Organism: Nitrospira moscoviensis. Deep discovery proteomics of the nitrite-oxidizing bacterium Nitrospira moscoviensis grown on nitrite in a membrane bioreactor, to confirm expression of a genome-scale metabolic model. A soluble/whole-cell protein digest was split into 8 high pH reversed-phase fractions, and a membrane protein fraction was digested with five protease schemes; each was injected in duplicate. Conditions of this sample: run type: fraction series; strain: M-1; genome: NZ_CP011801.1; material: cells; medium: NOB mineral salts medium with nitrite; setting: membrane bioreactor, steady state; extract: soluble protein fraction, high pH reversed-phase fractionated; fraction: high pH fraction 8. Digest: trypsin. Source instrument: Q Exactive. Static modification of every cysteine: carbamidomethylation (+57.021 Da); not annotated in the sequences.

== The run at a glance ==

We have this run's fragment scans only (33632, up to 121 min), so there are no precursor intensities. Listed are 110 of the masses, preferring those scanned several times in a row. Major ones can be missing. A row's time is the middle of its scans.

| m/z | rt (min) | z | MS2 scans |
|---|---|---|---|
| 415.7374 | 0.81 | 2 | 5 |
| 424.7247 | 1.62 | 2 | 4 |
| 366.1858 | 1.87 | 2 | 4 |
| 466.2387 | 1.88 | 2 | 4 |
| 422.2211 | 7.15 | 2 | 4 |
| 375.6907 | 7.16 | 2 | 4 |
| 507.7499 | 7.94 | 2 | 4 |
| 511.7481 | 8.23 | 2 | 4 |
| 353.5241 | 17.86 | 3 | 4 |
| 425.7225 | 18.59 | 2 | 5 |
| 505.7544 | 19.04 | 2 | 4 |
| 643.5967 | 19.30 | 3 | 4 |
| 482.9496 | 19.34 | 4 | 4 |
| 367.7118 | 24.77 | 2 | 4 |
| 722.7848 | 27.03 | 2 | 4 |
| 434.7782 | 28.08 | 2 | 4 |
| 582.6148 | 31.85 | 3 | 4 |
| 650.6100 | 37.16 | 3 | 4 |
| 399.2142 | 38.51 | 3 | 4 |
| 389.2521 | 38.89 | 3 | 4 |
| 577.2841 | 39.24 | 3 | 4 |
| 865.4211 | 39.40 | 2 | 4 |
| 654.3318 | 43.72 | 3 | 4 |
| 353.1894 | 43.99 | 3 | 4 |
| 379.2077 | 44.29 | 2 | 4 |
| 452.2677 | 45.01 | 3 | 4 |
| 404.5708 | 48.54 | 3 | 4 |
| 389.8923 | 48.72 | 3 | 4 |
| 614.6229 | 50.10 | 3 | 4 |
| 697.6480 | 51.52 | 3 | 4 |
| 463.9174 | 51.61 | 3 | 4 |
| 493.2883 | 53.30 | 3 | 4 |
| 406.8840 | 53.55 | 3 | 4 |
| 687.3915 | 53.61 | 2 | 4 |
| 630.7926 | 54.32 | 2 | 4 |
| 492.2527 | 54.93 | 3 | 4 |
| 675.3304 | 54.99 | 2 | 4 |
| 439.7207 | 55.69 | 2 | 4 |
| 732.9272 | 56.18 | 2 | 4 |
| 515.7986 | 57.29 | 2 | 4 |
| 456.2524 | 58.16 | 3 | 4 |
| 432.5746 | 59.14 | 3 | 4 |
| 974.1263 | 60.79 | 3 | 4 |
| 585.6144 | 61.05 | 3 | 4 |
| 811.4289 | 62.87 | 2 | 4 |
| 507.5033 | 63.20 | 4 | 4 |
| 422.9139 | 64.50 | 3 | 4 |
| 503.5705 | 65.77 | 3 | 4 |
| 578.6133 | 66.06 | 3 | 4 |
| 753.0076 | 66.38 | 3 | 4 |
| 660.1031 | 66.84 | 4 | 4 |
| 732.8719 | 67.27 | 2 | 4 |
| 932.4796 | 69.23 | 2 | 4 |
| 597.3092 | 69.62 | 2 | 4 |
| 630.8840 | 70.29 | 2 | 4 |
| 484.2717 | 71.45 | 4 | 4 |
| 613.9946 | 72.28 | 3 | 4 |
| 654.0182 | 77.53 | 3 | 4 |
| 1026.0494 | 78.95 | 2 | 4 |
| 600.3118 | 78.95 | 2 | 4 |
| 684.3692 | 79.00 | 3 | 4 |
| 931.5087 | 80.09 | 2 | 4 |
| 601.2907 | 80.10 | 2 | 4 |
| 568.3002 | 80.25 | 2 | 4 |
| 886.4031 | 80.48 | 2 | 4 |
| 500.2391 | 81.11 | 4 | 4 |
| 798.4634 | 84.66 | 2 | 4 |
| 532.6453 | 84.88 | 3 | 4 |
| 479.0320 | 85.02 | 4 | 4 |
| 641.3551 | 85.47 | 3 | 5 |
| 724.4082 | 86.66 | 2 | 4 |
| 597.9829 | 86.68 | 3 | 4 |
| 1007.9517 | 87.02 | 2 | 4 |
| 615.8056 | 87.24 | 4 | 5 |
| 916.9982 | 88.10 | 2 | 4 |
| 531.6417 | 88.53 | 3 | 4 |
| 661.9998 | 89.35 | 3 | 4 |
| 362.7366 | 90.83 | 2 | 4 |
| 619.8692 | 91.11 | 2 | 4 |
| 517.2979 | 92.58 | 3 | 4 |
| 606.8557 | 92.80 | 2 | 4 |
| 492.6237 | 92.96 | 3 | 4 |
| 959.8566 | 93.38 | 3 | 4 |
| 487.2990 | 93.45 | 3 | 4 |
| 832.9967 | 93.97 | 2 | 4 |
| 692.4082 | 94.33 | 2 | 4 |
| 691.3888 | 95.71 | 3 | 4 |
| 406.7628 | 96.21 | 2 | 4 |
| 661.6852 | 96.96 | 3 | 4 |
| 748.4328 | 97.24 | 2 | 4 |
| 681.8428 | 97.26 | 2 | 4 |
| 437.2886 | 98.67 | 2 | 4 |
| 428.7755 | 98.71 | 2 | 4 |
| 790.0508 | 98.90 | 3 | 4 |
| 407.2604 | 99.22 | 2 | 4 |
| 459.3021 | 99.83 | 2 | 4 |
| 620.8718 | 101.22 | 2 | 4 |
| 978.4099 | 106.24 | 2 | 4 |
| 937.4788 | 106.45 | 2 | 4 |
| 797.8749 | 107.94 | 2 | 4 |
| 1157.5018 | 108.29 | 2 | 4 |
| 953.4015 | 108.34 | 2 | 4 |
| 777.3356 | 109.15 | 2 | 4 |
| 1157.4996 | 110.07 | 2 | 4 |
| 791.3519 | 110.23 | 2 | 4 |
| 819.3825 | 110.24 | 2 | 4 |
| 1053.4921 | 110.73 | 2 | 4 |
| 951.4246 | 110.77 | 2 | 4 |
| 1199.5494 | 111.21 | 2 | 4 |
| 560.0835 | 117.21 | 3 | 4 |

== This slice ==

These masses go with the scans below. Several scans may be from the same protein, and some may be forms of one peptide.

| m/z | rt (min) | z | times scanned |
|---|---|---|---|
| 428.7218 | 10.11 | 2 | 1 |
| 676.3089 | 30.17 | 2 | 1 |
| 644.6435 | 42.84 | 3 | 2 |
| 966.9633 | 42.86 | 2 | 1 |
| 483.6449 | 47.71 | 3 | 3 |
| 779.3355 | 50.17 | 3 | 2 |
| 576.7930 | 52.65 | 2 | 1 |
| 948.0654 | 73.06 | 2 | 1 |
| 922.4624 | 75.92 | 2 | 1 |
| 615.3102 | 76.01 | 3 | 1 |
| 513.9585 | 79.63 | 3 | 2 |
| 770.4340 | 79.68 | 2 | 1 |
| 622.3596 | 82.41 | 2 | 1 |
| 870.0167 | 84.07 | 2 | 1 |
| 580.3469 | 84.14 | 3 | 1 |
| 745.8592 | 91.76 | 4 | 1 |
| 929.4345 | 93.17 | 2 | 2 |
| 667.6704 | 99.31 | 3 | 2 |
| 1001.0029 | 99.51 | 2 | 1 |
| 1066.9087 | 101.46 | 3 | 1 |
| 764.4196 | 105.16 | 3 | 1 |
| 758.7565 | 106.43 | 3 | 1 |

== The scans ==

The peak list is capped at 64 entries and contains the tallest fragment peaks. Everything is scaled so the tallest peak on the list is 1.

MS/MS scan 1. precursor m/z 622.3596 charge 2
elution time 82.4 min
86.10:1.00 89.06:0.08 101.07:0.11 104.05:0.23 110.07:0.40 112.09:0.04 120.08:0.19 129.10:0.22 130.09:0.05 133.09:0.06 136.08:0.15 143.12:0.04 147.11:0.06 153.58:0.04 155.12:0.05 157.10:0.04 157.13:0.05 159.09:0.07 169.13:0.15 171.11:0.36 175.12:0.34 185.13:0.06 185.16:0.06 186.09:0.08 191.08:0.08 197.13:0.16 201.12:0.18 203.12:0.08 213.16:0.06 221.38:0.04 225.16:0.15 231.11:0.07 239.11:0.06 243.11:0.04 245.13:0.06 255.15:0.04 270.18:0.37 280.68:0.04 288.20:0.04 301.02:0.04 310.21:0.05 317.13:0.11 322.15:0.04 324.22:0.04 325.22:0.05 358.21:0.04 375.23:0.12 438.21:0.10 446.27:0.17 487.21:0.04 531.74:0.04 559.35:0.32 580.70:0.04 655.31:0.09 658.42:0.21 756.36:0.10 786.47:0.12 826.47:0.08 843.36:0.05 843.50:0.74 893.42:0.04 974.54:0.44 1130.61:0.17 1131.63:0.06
Top candidate: IGVMGQVLASLR
How sure: firm
Source protein: NodB homology domain-containing protein (NITMOv2_3389, A0A0K2GFQ0)
Fragment assignments:
  86.10 immonium L/I
  101.07 immonium Q
  104.05 immonium M
  112.09 immonium R-NH3
  129.10 internal GV-CO
  143.12 a2
  157.10 internal GV
  157.13 internal LA-CO
  171.11 b2
  175.12 y1
  185.13 internal LA
  185.16 internal VL-CO
  186.09 internal GQ
  201.12 internal SL
  203.12 internal VM-CO
  213.16 internal VL
  231.11 internal VM
  270.18 b3
  288.20 y2
  317.13 internal MGQ
  358.21 y3-NH3
  375.23 y3
  446.27 y4
  559.35 y5
  658.42 y6
  786.47 y7
  826.47 y8-NH3
  843.50 y8
  974.54 y9

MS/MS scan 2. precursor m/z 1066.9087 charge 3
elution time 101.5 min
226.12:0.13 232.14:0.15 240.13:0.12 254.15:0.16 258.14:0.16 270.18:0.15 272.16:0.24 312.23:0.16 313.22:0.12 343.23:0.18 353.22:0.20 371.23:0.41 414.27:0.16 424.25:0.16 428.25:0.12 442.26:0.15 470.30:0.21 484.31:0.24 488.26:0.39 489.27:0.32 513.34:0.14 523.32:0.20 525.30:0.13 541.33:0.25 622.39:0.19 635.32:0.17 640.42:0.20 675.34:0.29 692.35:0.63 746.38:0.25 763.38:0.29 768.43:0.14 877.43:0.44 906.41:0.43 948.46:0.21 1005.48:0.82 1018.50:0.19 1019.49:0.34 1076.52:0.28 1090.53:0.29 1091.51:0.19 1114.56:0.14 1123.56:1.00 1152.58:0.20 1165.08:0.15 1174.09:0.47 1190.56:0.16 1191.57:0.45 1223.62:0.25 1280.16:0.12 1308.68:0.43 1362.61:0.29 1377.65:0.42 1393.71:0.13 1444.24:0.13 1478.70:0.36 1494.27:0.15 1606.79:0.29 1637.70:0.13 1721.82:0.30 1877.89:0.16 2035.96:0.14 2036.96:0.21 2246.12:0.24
Top candidate: IVVTGLGLVTPLGTGVDKTWTALCAGESGIGR
How sure: firm
Source protein: 3-oxoacyl-[acyl-carrier-protein] synthase 2 (fabF, A0A0K2G906)
Fragment assignments:
  232.14 y2
  240.13 internal VTG-H2O
  254.15 internal TGL-H2O
  258.14 internal VTG
  270.18 internal GLV
  272.16 internal TGL
  312.23 b3
  371.23 internal VTGL
  470.30 b5
  489.27 y5
  525.30 internal PLGTGV
  622.39 b7-H2O
  675.34 y7
  746.38 y8
  906.41 y9
  1018.50 y20(2+)
  1019.49 y10
  1090.53 y11
  1114.56 y22-H2O(2+)
  1123.56 y22(2+)
  1165.08 y23-H2O(2+)
  1174.09 y23(2+)
  1191.57 y12
  1223.62 y24(2+)
  1280.16 y25(2+)
  1308.68 y26(2+)
  1377.65 y13
  1393.71 y28(2+)
  1444.24 y29(2+)
  1478.70 y14
  1606.79 y15
  1721.82 y16
  1877.89 y18
  2035.96 y20
  2036.96 y20 13C
  2246.12 y22

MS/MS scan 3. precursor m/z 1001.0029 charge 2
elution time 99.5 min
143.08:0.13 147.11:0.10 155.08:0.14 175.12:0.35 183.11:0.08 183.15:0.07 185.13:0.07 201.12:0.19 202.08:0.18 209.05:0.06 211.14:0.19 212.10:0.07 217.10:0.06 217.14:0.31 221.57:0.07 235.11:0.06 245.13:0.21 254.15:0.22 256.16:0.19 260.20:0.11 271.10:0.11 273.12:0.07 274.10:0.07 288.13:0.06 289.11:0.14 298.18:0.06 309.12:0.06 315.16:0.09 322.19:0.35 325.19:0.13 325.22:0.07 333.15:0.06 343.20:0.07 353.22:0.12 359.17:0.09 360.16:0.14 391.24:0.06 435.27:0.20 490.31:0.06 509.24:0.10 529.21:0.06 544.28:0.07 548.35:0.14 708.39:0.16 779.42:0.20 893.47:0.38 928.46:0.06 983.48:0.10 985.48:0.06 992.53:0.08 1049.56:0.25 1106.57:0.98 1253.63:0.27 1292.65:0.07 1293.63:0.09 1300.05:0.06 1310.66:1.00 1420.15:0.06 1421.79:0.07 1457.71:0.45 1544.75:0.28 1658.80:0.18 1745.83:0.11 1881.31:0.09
Top candidate: AALSNSFGFGGVNACLIFR
How sure: firm
Source protein: 3-oxoacyl-[acyl-carrier-protein] synthase 2 (fabF, A0A0K2G906)
Fragment assignments:
  143.08 b2
  175.12 y1
  183.11 internal LS-H2O
  185.13 internal AL
  201.12 internal LS
  202.08 internal SN
  217.10 internal SF-H2O
  235.11 internal SF
  256.16 b3
  271.10 internal SNS-H2O
  289.11 internal SNS
  315.16 internal LSN
  322.19 y2
  325.19 b4-H2O
  343.20 b4
  435.27 y3
  544.28 b6
  548.35 y4
  708.39 y5
  779.42 y6
  893.47 y7
  992.53 y8
  1049.56 y9
  1106.57 y10
  1253.63 y11
  1293.63 b14
  1310.66 y12
  1457.71 y13
  1544.75 y14
  1658.80 y15
  1745.83 y16

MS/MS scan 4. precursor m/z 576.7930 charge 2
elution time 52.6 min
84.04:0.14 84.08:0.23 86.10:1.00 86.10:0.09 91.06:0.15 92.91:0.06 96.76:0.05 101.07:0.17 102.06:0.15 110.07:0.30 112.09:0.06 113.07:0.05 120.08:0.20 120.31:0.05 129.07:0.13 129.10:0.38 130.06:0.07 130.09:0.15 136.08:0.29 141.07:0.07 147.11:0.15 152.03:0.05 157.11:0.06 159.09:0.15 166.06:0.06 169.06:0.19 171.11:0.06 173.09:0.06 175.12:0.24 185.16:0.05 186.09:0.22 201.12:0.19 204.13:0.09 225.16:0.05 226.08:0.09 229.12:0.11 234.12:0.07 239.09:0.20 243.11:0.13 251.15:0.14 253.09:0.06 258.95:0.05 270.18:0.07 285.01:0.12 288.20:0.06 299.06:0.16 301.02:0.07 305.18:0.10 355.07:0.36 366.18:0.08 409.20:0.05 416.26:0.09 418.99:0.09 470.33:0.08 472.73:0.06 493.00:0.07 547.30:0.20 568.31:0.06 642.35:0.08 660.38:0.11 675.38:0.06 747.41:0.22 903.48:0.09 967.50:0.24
Top candidate: GQGYSLMQLR
How sure: firm
Source protein: Cation efflux system protein CzcA (czcA, A0A0K2GED4)
Fragment assignments:
  84.04 immonium Q-NH3
  86.10 immonium L/I
  101.07 immonium Q
  112.09 immonium R-NH3
  136.08 immonium Y
  157.11 y1-H2O
  169.06 b2-NH3
  175.12 y1
  186.09 b2
  226.08 b3-NH3
  243.11 b3
  288.20 y2
  416.26 y3
  547.30 y4
  660.38 y5
  747.41 y6
  967.50 y8

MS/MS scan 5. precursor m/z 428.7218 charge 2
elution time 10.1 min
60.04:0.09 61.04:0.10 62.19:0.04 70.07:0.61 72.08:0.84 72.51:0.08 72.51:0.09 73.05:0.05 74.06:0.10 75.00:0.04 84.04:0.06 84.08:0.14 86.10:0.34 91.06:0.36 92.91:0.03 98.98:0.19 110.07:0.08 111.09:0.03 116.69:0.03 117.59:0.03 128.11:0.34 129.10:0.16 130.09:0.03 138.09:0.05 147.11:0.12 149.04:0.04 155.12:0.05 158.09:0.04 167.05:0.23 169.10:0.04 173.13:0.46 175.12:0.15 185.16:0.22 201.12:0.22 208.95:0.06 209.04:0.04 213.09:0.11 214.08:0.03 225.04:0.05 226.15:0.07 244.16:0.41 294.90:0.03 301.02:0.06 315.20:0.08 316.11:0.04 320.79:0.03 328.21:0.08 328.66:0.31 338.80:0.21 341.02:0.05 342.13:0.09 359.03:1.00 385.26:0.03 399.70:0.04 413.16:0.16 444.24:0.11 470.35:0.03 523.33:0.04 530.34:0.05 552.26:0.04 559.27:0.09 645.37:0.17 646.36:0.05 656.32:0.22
Top candidate: VTPDEAPK
How sure: firm
Source protein: 3-oxoacyl-[acyl-carrier-protein] synthase 2 (fabF, A0A0K2G906)
Fragment assignments:
  70.07 immonium P
  72.08 immonium V
  74.06 immonium T
  84.04 immonium E-H2O
  84.08 immonium K-NH3
  129.10 y1-H2O
  130.09 y1-NH3
  147.11 y1
  173.13 a2
  201.12 b2
  226.15 y2-H2O
  244.16 y2
  315.20 y3
  316.11 internal DEA
  328.66 y6(2+)
  342.13 internal PDE
  413.16 internal PDEA
  444.24 y4
  559.27 y5
  656.32 y6

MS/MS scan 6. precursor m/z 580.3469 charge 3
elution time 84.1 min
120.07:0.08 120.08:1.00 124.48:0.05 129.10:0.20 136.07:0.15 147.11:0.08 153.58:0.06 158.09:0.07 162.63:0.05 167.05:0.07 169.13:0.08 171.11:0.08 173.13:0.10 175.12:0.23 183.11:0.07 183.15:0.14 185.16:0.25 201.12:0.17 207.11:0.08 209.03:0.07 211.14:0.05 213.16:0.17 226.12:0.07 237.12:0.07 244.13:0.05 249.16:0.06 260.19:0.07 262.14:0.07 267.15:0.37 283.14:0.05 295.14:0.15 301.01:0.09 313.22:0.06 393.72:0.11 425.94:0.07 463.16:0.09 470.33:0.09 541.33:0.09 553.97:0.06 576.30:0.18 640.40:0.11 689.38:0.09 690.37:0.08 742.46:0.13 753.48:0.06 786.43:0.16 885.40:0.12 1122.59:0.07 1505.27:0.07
Compared with scan 2, this peptide measures about 1459.69 Da lighter. Shifted by that mass, divided by the ion's charge: scan 2's y16 to 262.14 (y2 here), y22 to 786.43 (y8 here), y22(2+) to 393.72 (y8(2+) here).
Top candidate: IVVTGLGLVTPLGTGVDK
How sure: good
Source protein: 3-oxoacyl-[acyl-carrier-protein] synthase 2 (fabF, A0A0K2G906)
Fragment assignments:
  129.10 y1-H2O
  147.11 y1
  185.16 a2
  213.16 b2
  262.14 y2
  393.72 y8(2+)
  576.30 y6
  640.40 b7
  689.38 y7
  753.48 b8
  786.43 y8

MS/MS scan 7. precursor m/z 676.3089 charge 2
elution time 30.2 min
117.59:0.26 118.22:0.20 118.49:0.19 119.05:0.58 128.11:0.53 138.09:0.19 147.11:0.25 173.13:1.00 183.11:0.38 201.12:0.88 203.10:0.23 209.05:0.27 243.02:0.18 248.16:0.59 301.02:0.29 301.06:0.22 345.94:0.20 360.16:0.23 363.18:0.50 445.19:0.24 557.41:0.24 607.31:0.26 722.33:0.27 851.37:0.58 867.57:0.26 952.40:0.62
Top candidate: unknown

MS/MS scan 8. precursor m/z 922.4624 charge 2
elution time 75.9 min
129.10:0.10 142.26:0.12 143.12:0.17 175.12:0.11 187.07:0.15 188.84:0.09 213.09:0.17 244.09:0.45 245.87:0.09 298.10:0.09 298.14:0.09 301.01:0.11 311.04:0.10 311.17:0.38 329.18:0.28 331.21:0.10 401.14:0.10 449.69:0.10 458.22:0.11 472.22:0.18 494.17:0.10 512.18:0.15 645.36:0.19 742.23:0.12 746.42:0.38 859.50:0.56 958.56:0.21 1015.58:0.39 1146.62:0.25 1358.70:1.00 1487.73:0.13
Top candidate: ADGIEPDMGVITSAGVVGR
How sure: firm
Source protein: Cell shape-determining protein MreC (NITMOv2_0869, A0A0K2G8W5)
Fragment assignments:
  175.12 y1
  187.07 b2
  213.09 internal PD
  244.09 b3
  331.21 y3
  401.14 internal PDMG
  645.36 y7
  746.42 y8
  859.50 y9
  958.56 y10
  1015.58 y11
  1146.62 y12
  1358.70 y14
  1487.73 y15

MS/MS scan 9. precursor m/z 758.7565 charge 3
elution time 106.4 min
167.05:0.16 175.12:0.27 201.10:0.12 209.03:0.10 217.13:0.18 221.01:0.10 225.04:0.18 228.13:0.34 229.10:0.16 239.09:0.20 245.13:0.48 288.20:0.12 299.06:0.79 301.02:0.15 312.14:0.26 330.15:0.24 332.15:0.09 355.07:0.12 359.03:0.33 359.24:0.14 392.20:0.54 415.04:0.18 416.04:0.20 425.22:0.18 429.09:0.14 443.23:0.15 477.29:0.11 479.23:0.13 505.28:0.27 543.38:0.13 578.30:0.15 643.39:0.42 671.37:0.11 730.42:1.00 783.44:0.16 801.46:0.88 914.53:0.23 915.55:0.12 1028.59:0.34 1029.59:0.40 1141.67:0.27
Top candidate: VSPFFIPMTIINLASGQVAIR
How sure: firm
Source protein: 3-oxoacyl-[acyl-carrier-protein] synthase 2 (fabF, A0A0K2G906)
Fragment assignments:
  175.12 y1
  288.20 y2
  312.14 internal PMT-H2O
  330.15 internal PMT
  359.24 y3
  392.20 internal PFF
  443.23 internal IPMT
  479.23 internal SPFF
  505.28 internal PFFI
  578.30 b5
  643.39 y6
  730.42 y7
  783.44 y8-H2O
  801.46 y8
  914.53 y9
  1028.59 y10
  1029.59 y10 13C
  1141.67 y11

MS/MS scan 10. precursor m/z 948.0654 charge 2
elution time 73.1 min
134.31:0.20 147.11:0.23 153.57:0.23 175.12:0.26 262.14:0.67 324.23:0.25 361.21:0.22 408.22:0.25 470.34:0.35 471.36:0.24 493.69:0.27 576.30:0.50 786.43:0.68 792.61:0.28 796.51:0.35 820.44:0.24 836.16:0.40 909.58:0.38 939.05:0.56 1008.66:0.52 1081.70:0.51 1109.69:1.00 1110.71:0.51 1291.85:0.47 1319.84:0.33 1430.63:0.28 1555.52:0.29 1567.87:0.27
Against scan 6, the neutral mass is about 156.10 Da heavier. Recurring here: that scan's y1, y2, y6 and y8. Moved by the same mass: that scan's b7 to 796.51 (b8 here), b8 to 909.58 (b9 here).
Top candidate: RIVVTGLGLVTPLGTGVDK
How sure: good
Source protein: 3-oxoacyl-[acyl-carrier-protein] synthase 2 (fabF, A0A0K2G906)
Fragment assignments:
  147.11 y1
  262.14 y2
  361.21 y3
  576.30 y6
  786.43 y8
  796.51 b8
  909.58 b9
  939.05 parent-H2O(2+)
  1008.66 b10
  1081.70 a11
  1109.69 b11
  1291.85 a13
  1319.84 b13

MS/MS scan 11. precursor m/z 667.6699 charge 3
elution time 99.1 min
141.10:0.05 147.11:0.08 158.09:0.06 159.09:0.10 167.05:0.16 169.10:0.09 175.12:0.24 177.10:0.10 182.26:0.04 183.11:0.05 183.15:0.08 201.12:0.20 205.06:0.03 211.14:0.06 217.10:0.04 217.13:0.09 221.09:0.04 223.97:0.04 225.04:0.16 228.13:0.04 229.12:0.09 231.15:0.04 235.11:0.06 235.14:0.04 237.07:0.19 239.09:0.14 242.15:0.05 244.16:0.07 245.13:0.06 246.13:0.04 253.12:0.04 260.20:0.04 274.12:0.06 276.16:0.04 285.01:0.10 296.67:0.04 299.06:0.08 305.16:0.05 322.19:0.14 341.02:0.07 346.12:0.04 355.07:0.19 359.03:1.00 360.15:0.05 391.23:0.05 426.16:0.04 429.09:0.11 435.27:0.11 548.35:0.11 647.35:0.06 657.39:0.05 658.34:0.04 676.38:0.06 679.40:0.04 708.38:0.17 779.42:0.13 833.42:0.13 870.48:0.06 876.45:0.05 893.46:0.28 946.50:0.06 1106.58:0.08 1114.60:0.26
The same neutral mass as scan 3, in a different charge state and at about the same time. Recurring here: that scan's y1, y2, y3, y4, y5, y6, y7 and y10.
Top candidate: AALSNSFGFGGVNACLIFR
How sure: good
Source protein: 3-oxoacyl-[acyl-carrier-protein] synthase 2 (fabF, A0A0K2G906)
Fragment assignments:
  158.09 y1-NH3
  175.12 y1
  305.16 y2-NH3
  322.19 y2
  346.12 internal NAC
  435.27 y3
  548.35 y4
  708.38 y5
  779.42 y6
  876.45 y7-NH3
  893.46 y7
  1106.58 y10

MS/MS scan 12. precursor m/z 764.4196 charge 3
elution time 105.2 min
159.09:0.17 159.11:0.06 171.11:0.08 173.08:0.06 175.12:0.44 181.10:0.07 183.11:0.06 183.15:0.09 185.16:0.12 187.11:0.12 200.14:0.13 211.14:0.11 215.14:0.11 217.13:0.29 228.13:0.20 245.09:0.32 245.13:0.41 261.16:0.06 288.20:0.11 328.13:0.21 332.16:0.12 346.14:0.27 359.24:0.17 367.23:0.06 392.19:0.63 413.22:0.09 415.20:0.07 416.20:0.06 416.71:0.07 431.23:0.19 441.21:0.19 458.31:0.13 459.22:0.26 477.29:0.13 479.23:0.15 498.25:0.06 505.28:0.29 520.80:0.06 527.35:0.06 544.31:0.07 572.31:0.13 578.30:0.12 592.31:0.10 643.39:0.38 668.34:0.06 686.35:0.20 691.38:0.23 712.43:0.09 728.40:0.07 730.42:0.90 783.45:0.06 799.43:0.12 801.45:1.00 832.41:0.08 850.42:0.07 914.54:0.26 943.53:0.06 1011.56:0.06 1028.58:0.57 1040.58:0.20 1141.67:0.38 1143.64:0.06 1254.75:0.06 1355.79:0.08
Top candidate: VSPFFIPM(+15.99)TIINLASGQVAIR with an M+1 precursor
How sure: firm
Source protein: 3-oxoacyl-[acyl-carrier-protein] synthase 2 (fabF, A0A0K2G906)
Fragment assignments:
  159.11 a2
  171.11 internal VA
  175.12 y1
  183.15 internal IP-CO
  187.11 b2
  200.14 internal IN-CO
  211.14 internal IP
  215.14 internal TI
  217.13 internal PF-CO
  228.13 internal IN
  245.09 internal PM(+15.99)
  245.13 internal PF
  261.16 internal FI
  288.20 y2
  328.13 internal PM(+15.99)T-H2O
  332.16 internal SPF
  346.14 internal PM(+15.99)T
  359.24 y3
  392.19 internal PFF
  431.23 b4
  458.31 y4
  459.22 internal IPM(+15.99)T
  479.23 internal SPFF
  505.28 internal PFFI
  572.31 internal PM(+15.99)TII
  578.30 b5
  643.39 y6
  686.35 internal PM(+15.99)TIIN
  691.38 b6
  730.42 y7
  783.45 y8-H2O
  801.45 y8
  914.54 y9
  1011.56 y10-NH3
  1028.58 y10
  1141.67 y11
  1254.75 y12
  1355.79 y13

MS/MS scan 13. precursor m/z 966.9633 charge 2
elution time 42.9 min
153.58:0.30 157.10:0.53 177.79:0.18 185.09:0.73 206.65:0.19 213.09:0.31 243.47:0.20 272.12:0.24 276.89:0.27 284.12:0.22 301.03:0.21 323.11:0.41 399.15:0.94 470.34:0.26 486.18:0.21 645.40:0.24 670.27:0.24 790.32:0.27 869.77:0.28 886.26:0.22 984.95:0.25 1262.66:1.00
Top candidate: SPSPDADPYVEEGDVVKK with an M+1 precursor
How sure: tentative
Source protein: Biotin carboxyl carrier protein of acetyl-CoA carboxylase (accB, A0A0K2GC14), if the peptide is right
Fragment assignments:
  157.10 a2
  185.09 b2
  272.12 b3
  399.15 internal PDAD
  645.40 y6
  670.27 b7
  1262.66 y11

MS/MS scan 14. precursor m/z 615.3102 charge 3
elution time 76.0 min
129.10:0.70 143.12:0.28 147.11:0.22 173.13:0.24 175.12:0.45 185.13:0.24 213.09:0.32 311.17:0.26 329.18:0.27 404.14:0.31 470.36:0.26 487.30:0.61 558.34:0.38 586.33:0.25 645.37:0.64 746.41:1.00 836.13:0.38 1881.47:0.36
The same neutral mass as scan 8, at another charge and at about the same time. Recurring here: that scan's y1, y7 and y8.
Top candidate: ADGIEPDMGVITSAGVVGR
How sure: good
Source protein: Cell shape-determining protein MreC (NITMOv2_0869, A0A0K2G8W5)
Fragment assignments:
  175.12 y1
  213.09 internal PD
  487.30 y5
  558.34 y6
  645.37 y7
  746.41 y8

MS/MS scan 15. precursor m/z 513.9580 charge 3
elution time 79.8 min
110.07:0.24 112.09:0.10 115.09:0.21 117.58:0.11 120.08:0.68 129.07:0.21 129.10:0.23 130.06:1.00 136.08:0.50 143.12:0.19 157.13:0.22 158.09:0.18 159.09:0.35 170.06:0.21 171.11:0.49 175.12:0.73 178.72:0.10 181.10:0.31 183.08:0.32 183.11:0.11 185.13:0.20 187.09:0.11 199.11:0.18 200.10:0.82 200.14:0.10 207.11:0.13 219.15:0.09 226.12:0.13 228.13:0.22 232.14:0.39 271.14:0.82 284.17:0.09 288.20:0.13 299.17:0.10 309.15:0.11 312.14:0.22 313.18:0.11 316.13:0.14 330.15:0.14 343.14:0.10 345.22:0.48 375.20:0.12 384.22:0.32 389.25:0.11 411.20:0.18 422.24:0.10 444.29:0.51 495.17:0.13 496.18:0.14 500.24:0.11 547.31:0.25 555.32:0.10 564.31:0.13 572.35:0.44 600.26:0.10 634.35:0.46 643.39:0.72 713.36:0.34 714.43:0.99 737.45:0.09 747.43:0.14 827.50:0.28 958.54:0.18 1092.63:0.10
Top candidate: AQALPTMIAAQVIGR
How sure: firm
Source protein: Cell shape-determining protein MreC (NITMOv2_0869, A0A0K2G8W5)
Fragment assignments:
  112.09 immonium R-NH3
  143.12 internal IG-CO
  157.13 internal AL-CO
  158.09 y1-NH3
  171.11 internal IG
  175.12 y1
  181.10 internal PT-H2O
  183.08 b2-NH3
  185.13 internal AL
  199.11 internal PT
  200.10 b2
  200.14 internal QV-CO
  228.13 internal QV
  232.14 y2
  271.14 b3
  299.17 internal AQV
  312.14 internal PTM-H2O
  313.18 internal QAL
  330.15 internal PTM
  345.22 y3
  384.22 b4
  444.29 y4
  555.32 y5-NH3
  564.31 b6-H2O
  572.35 y5
  643.39 y6
  713.36 b7
  714.43 y7
  827.50 y8
  958.54 y9

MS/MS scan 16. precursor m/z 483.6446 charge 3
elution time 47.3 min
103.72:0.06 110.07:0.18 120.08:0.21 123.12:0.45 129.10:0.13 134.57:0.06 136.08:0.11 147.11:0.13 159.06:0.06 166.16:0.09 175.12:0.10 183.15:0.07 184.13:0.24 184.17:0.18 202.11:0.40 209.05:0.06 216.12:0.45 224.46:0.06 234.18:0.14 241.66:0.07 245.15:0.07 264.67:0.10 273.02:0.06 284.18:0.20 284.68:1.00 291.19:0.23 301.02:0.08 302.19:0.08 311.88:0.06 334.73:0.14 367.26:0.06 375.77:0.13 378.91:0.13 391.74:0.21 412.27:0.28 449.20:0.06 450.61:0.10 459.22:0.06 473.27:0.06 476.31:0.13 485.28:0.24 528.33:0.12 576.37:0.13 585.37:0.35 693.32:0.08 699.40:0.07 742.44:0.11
Top candidate: no peptide assigned

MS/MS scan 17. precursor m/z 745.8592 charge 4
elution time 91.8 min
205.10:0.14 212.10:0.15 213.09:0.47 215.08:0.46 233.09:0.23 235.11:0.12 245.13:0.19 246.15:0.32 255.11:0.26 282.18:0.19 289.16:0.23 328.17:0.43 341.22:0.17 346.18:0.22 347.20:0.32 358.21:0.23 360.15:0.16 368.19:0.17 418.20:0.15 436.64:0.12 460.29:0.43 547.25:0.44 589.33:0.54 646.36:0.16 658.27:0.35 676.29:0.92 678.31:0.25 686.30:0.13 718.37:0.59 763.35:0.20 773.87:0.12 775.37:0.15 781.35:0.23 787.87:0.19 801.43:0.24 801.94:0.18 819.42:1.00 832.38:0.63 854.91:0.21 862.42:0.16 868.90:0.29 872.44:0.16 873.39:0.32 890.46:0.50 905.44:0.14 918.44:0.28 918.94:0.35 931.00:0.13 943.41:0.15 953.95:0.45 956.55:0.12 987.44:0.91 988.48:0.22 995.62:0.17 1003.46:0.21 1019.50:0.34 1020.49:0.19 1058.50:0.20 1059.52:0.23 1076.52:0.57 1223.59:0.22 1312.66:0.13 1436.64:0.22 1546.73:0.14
Top candidate: ALSGVHDGIGDLWDHYVALQGVEEENR with an M+1 precursor
How sure: good
Source protein: Cell shape-determining protein MreC (NITMOv2_0869, A0A0K2G8W5)
Fragment assignments:
  289.16 y2
  418.20 y3
  547.25 y4
  658.27 y5-H2O
  676.29 y5
  832.38 y7
  868.90 b16(2+)
  918.44 b17(2+)
  918.94 b17(2+) 13C
  943.41 y8-NH3
  953.95 b18(2+)

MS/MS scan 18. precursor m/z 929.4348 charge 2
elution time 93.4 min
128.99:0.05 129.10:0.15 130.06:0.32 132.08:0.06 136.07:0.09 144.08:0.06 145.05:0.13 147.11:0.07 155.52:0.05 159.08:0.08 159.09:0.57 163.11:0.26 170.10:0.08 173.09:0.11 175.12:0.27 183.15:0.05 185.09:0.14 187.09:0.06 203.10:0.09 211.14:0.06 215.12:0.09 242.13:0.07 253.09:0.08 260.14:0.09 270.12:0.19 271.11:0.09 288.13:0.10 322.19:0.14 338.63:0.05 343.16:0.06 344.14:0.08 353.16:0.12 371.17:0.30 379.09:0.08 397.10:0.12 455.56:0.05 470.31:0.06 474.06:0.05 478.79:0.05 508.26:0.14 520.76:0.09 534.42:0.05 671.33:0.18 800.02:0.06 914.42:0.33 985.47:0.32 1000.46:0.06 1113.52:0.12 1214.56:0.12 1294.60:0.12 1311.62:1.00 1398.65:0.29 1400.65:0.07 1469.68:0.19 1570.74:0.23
Top candidate: WTTASPTQAGWYWFR
How sure: firm
Source protein: Uncharacterized protein (NITMOv2_1924, A0A0K2GBL6)
Fragment assignments:
  136.07 immonium Y
  159.09 immonium W
  173.09 internal TA
  175.12 y1
  185.09 internal SP
  203.10 internal TT
  260.14 a2
  270.12 b2-H2O
  288.13 b2
  322.19 y2
  371.17 b3-H2O
  508.26 y3
  671.33 y4
  914.42 y6
  985.47 y7
  1113.52 y8
  1214.56 y9
  1294.60 y10-NH3
  1311.62 y10
  1398.65 y11
  1469.68 y12
  1570.74 y13

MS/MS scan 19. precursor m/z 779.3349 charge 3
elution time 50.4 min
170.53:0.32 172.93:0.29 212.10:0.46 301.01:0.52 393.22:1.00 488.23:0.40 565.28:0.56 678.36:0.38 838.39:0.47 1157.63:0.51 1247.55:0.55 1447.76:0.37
Top candidate: GPNSCAVTACATGNHCIGDAFR
How sure: good
Source protein: 3-oxoacyl-[acyl-carrier-protein] synthase 2 (fabF, A0A0K2G906)
Fragment assignments:
  212.10 internal PN
  393.22 y3
  488.23 y8(2+)
  565.28 y5
  678.36 y6
  838.39 y7
  1247.55 y11

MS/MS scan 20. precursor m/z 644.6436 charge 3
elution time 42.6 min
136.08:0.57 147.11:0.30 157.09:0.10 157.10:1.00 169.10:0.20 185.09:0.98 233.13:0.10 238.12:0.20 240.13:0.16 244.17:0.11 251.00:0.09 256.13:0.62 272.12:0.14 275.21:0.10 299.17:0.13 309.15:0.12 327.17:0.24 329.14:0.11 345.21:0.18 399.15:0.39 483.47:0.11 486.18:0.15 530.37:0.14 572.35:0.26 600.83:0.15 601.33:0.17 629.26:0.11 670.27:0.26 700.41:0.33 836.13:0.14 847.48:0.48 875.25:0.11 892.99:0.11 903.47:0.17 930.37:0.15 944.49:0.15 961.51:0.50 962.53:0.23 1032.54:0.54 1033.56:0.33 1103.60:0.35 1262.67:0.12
Top candidate: SPSPDADPYVEEGDVVKK
How sure: good
Source protein: Biotin carboxyl carrier protein of acetyl-CoA carboxylase (accB, A0A0K2GC14)
Fragment assignments:
  136.08 immonium Y
  147.11 y1
  157.10 a2
  185.09 b2
  272.12 b3
  275.21 y2
  399.15 internal PDAD
  670.27 b7
  903.47 y8
  930.37 b9
  1262.67 y11

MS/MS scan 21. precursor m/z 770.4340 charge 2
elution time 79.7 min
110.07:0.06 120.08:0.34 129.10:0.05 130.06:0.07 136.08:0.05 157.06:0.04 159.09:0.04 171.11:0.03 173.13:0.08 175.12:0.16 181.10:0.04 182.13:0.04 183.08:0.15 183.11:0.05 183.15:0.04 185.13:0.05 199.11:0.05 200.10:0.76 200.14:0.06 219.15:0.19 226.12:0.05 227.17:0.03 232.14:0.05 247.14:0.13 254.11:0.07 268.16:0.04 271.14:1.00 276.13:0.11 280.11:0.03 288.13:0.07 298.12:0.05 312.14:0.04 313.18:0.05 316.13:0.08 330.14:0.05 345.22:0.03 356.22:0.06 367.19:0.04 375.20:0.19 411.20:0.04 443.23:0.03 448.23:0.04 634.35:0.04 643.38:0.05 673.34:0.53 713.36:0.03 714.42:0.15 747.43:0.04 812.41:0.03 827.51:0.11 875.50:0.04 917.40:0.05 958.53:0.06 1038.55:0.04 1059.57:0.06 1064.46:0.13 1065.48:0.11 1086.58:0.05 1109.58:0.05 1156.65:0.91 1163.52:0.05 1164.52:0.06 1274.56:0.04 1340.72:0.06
The same neutral mass as scan 15, at another charge and at about the same time. Recurring here: that scan's b3, b7, y1, y2, y3, y6, y7 and y8.
Top candidate: AQALPTMIAAQVIGR
How sure: firm
Source protein: Cell shape-determining protein MreC (NITMOv2_0869, A0A0K2G8W5)
Fragment assignments:
  171.11 internal IG
  175.12 y1
  181.10 internal PT-H2O
  183.08 b2-NH3
  185.13 internal AL
  199.11 internal PT
  200.10 b2
  232.14 y2
  254.11 b3-NH3
  271.14 b3
  312.14 internal PTM-H2O
  313.18 internal QAL
  330.14 internal PTM
  345.22 y3
  367.19 b4-NH3
  443.23 internal LPTM
  643.38 y6
  713.36 b7
  714.42 y7
  827.51 y8
  1156.65 y11

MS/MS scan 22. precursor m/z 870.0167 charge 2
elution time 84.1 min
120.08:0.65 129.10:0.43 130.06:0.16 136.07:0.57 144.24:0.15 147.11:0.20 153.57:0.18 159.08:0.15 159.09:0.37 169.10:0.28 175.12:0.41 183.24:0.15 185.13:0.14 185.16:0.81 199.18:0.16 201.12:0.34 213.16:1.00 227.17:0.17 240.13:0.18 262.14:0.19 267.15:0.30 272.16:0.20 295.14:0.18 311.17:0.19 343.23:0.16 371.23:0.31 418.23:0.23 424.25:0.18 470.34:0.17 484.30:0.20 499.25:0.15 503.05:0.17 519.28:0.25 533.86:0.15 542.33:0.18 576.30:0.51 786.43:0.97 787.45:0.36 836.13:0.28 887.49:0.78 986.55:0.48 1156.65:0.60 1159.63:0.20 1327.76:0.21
Same neutral mass as scan 6, in a different charge state and at about the same time. The peaks in common include that scan's b2, y1, y2, y6 and y8.
Top candidate: IVVTGLGLVTPLGTGVDK
How sure: firm
Source protein: 3-oxoacyl-[acyl-carrier-protein] synthase 2 (fabF, A0A0K2G906)
Fragment assignments:
  129.10 y1-H2O
  147.11 y1
  159.08 internal TG
  185.16 a2
  201.12 internal VT
  213.16 b2
  262.14 y2
  272.16 internal TGL
  371.23 internal VTGL
  418.23 y4
  519.28 y5
  576.30 y6
  786.43 y8
  887.49 y9
  986.55 y10
  1156.65 y12

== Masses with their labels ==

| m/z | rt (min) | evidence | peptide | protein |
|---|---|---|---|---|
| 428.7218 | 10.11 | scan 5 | VTPDEAPK | fabF |
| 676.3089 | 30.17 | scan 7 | unknown | - |
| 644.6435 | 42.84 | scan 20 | SPSPDADPYVEEGDVVKK | accB |
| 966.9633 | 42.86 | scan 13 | SPSPDADPYVEEGDVVKK with an M+1 precursor (uncertain) | accB, if the peptide is right |
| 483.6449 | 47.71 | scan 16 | unknown | - |
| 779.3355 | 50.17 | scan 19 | GPNSCAVTACATGNHCIGDAFR | fabF |
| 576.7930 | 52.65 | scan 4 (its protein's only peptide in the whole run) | GQGYSLMQLR | czcA (rests on one peptide) |
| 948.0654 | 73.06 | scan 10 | RIVVTGLGLVTPLGTGVDK | fabF |
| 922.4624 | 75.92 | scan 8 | ADGIEPDMGVITSAGVVGR | Cell shape-determining protein MreC (A0A0K2G8W5) |
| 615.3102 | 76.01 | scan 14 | ADGIEPDMGVITSAGVVGR | Cell shape-determining protein MreC (A0A0K2G8W5) |
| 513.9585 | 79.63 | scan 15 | AQALPTMIAAQVIGR | Cell shape-determining protein MreC (A0A0K2G8W5) |
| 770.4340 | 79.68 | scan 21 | AQALPTMIAAQVIGR | Cell shape-determining protein MreC (A0A0K2G8W5) |
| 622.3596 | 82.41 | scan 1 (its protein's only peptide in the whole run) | IGVMGQVLASLR | NodB homology domain-containing protein (A0A0K2GFQ0) (rests on one peptide) |
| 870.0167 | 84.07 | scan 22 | IVVTGLGLVTPLGTGVDK | fabF |
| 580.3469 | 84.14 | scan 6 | IVVTGLGLVTPLGTGVDK | fabF |
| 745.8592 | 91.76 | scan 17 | ALSGVHDGIGDLWDHYVALQGVEEENR with an M+1 precursor | Cell shape-determining protein MreC (A0A0K2G8W5) |
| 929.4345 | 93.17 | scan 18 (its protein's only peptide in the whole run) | WTTASPTQAGWYWFR | Uncharacterized protein (A0A0K2GBL6) (rests on one peptide) |
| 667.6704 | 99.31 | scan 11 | AALSNSFGFGGVNACLIFR | fabF |
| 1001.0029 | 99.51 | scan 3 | AALSNSFGFGGVNACLIFR | fabF |
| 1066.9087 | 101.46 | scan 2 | IVVTGLGLVTPLGTGVDKTWTALCAGESGIGR | fabF |
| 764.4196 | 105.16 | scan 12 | VSPFFIPM(+15.99)TIINLASGQVAIR with an M+1 precursor | fabF |
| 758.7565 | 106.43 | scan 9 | VSPFFIPMTIINLASGQVAIR | fabF |

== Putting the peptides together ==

- Scans 2, 3, 5, 6, 9, 10, 11, 12, 19 and 22: 7 peptides of 3-oxoacyl-[acyl-carrier-protein] synthase 2 (fabF, A0A0K2G906). These scans cover residues 8-40, 96-103, 133-153, 158-179 and 394-412 of its 416 residues.
- Scans 8, 14, 15, 17 and 21: 3 peptides of Cell shape-determining protein MreC (NITMOv2_0869, A0A0K2G8W5). These scans cover residues 55-81, 115-129 and 145-163 of its 292 residues.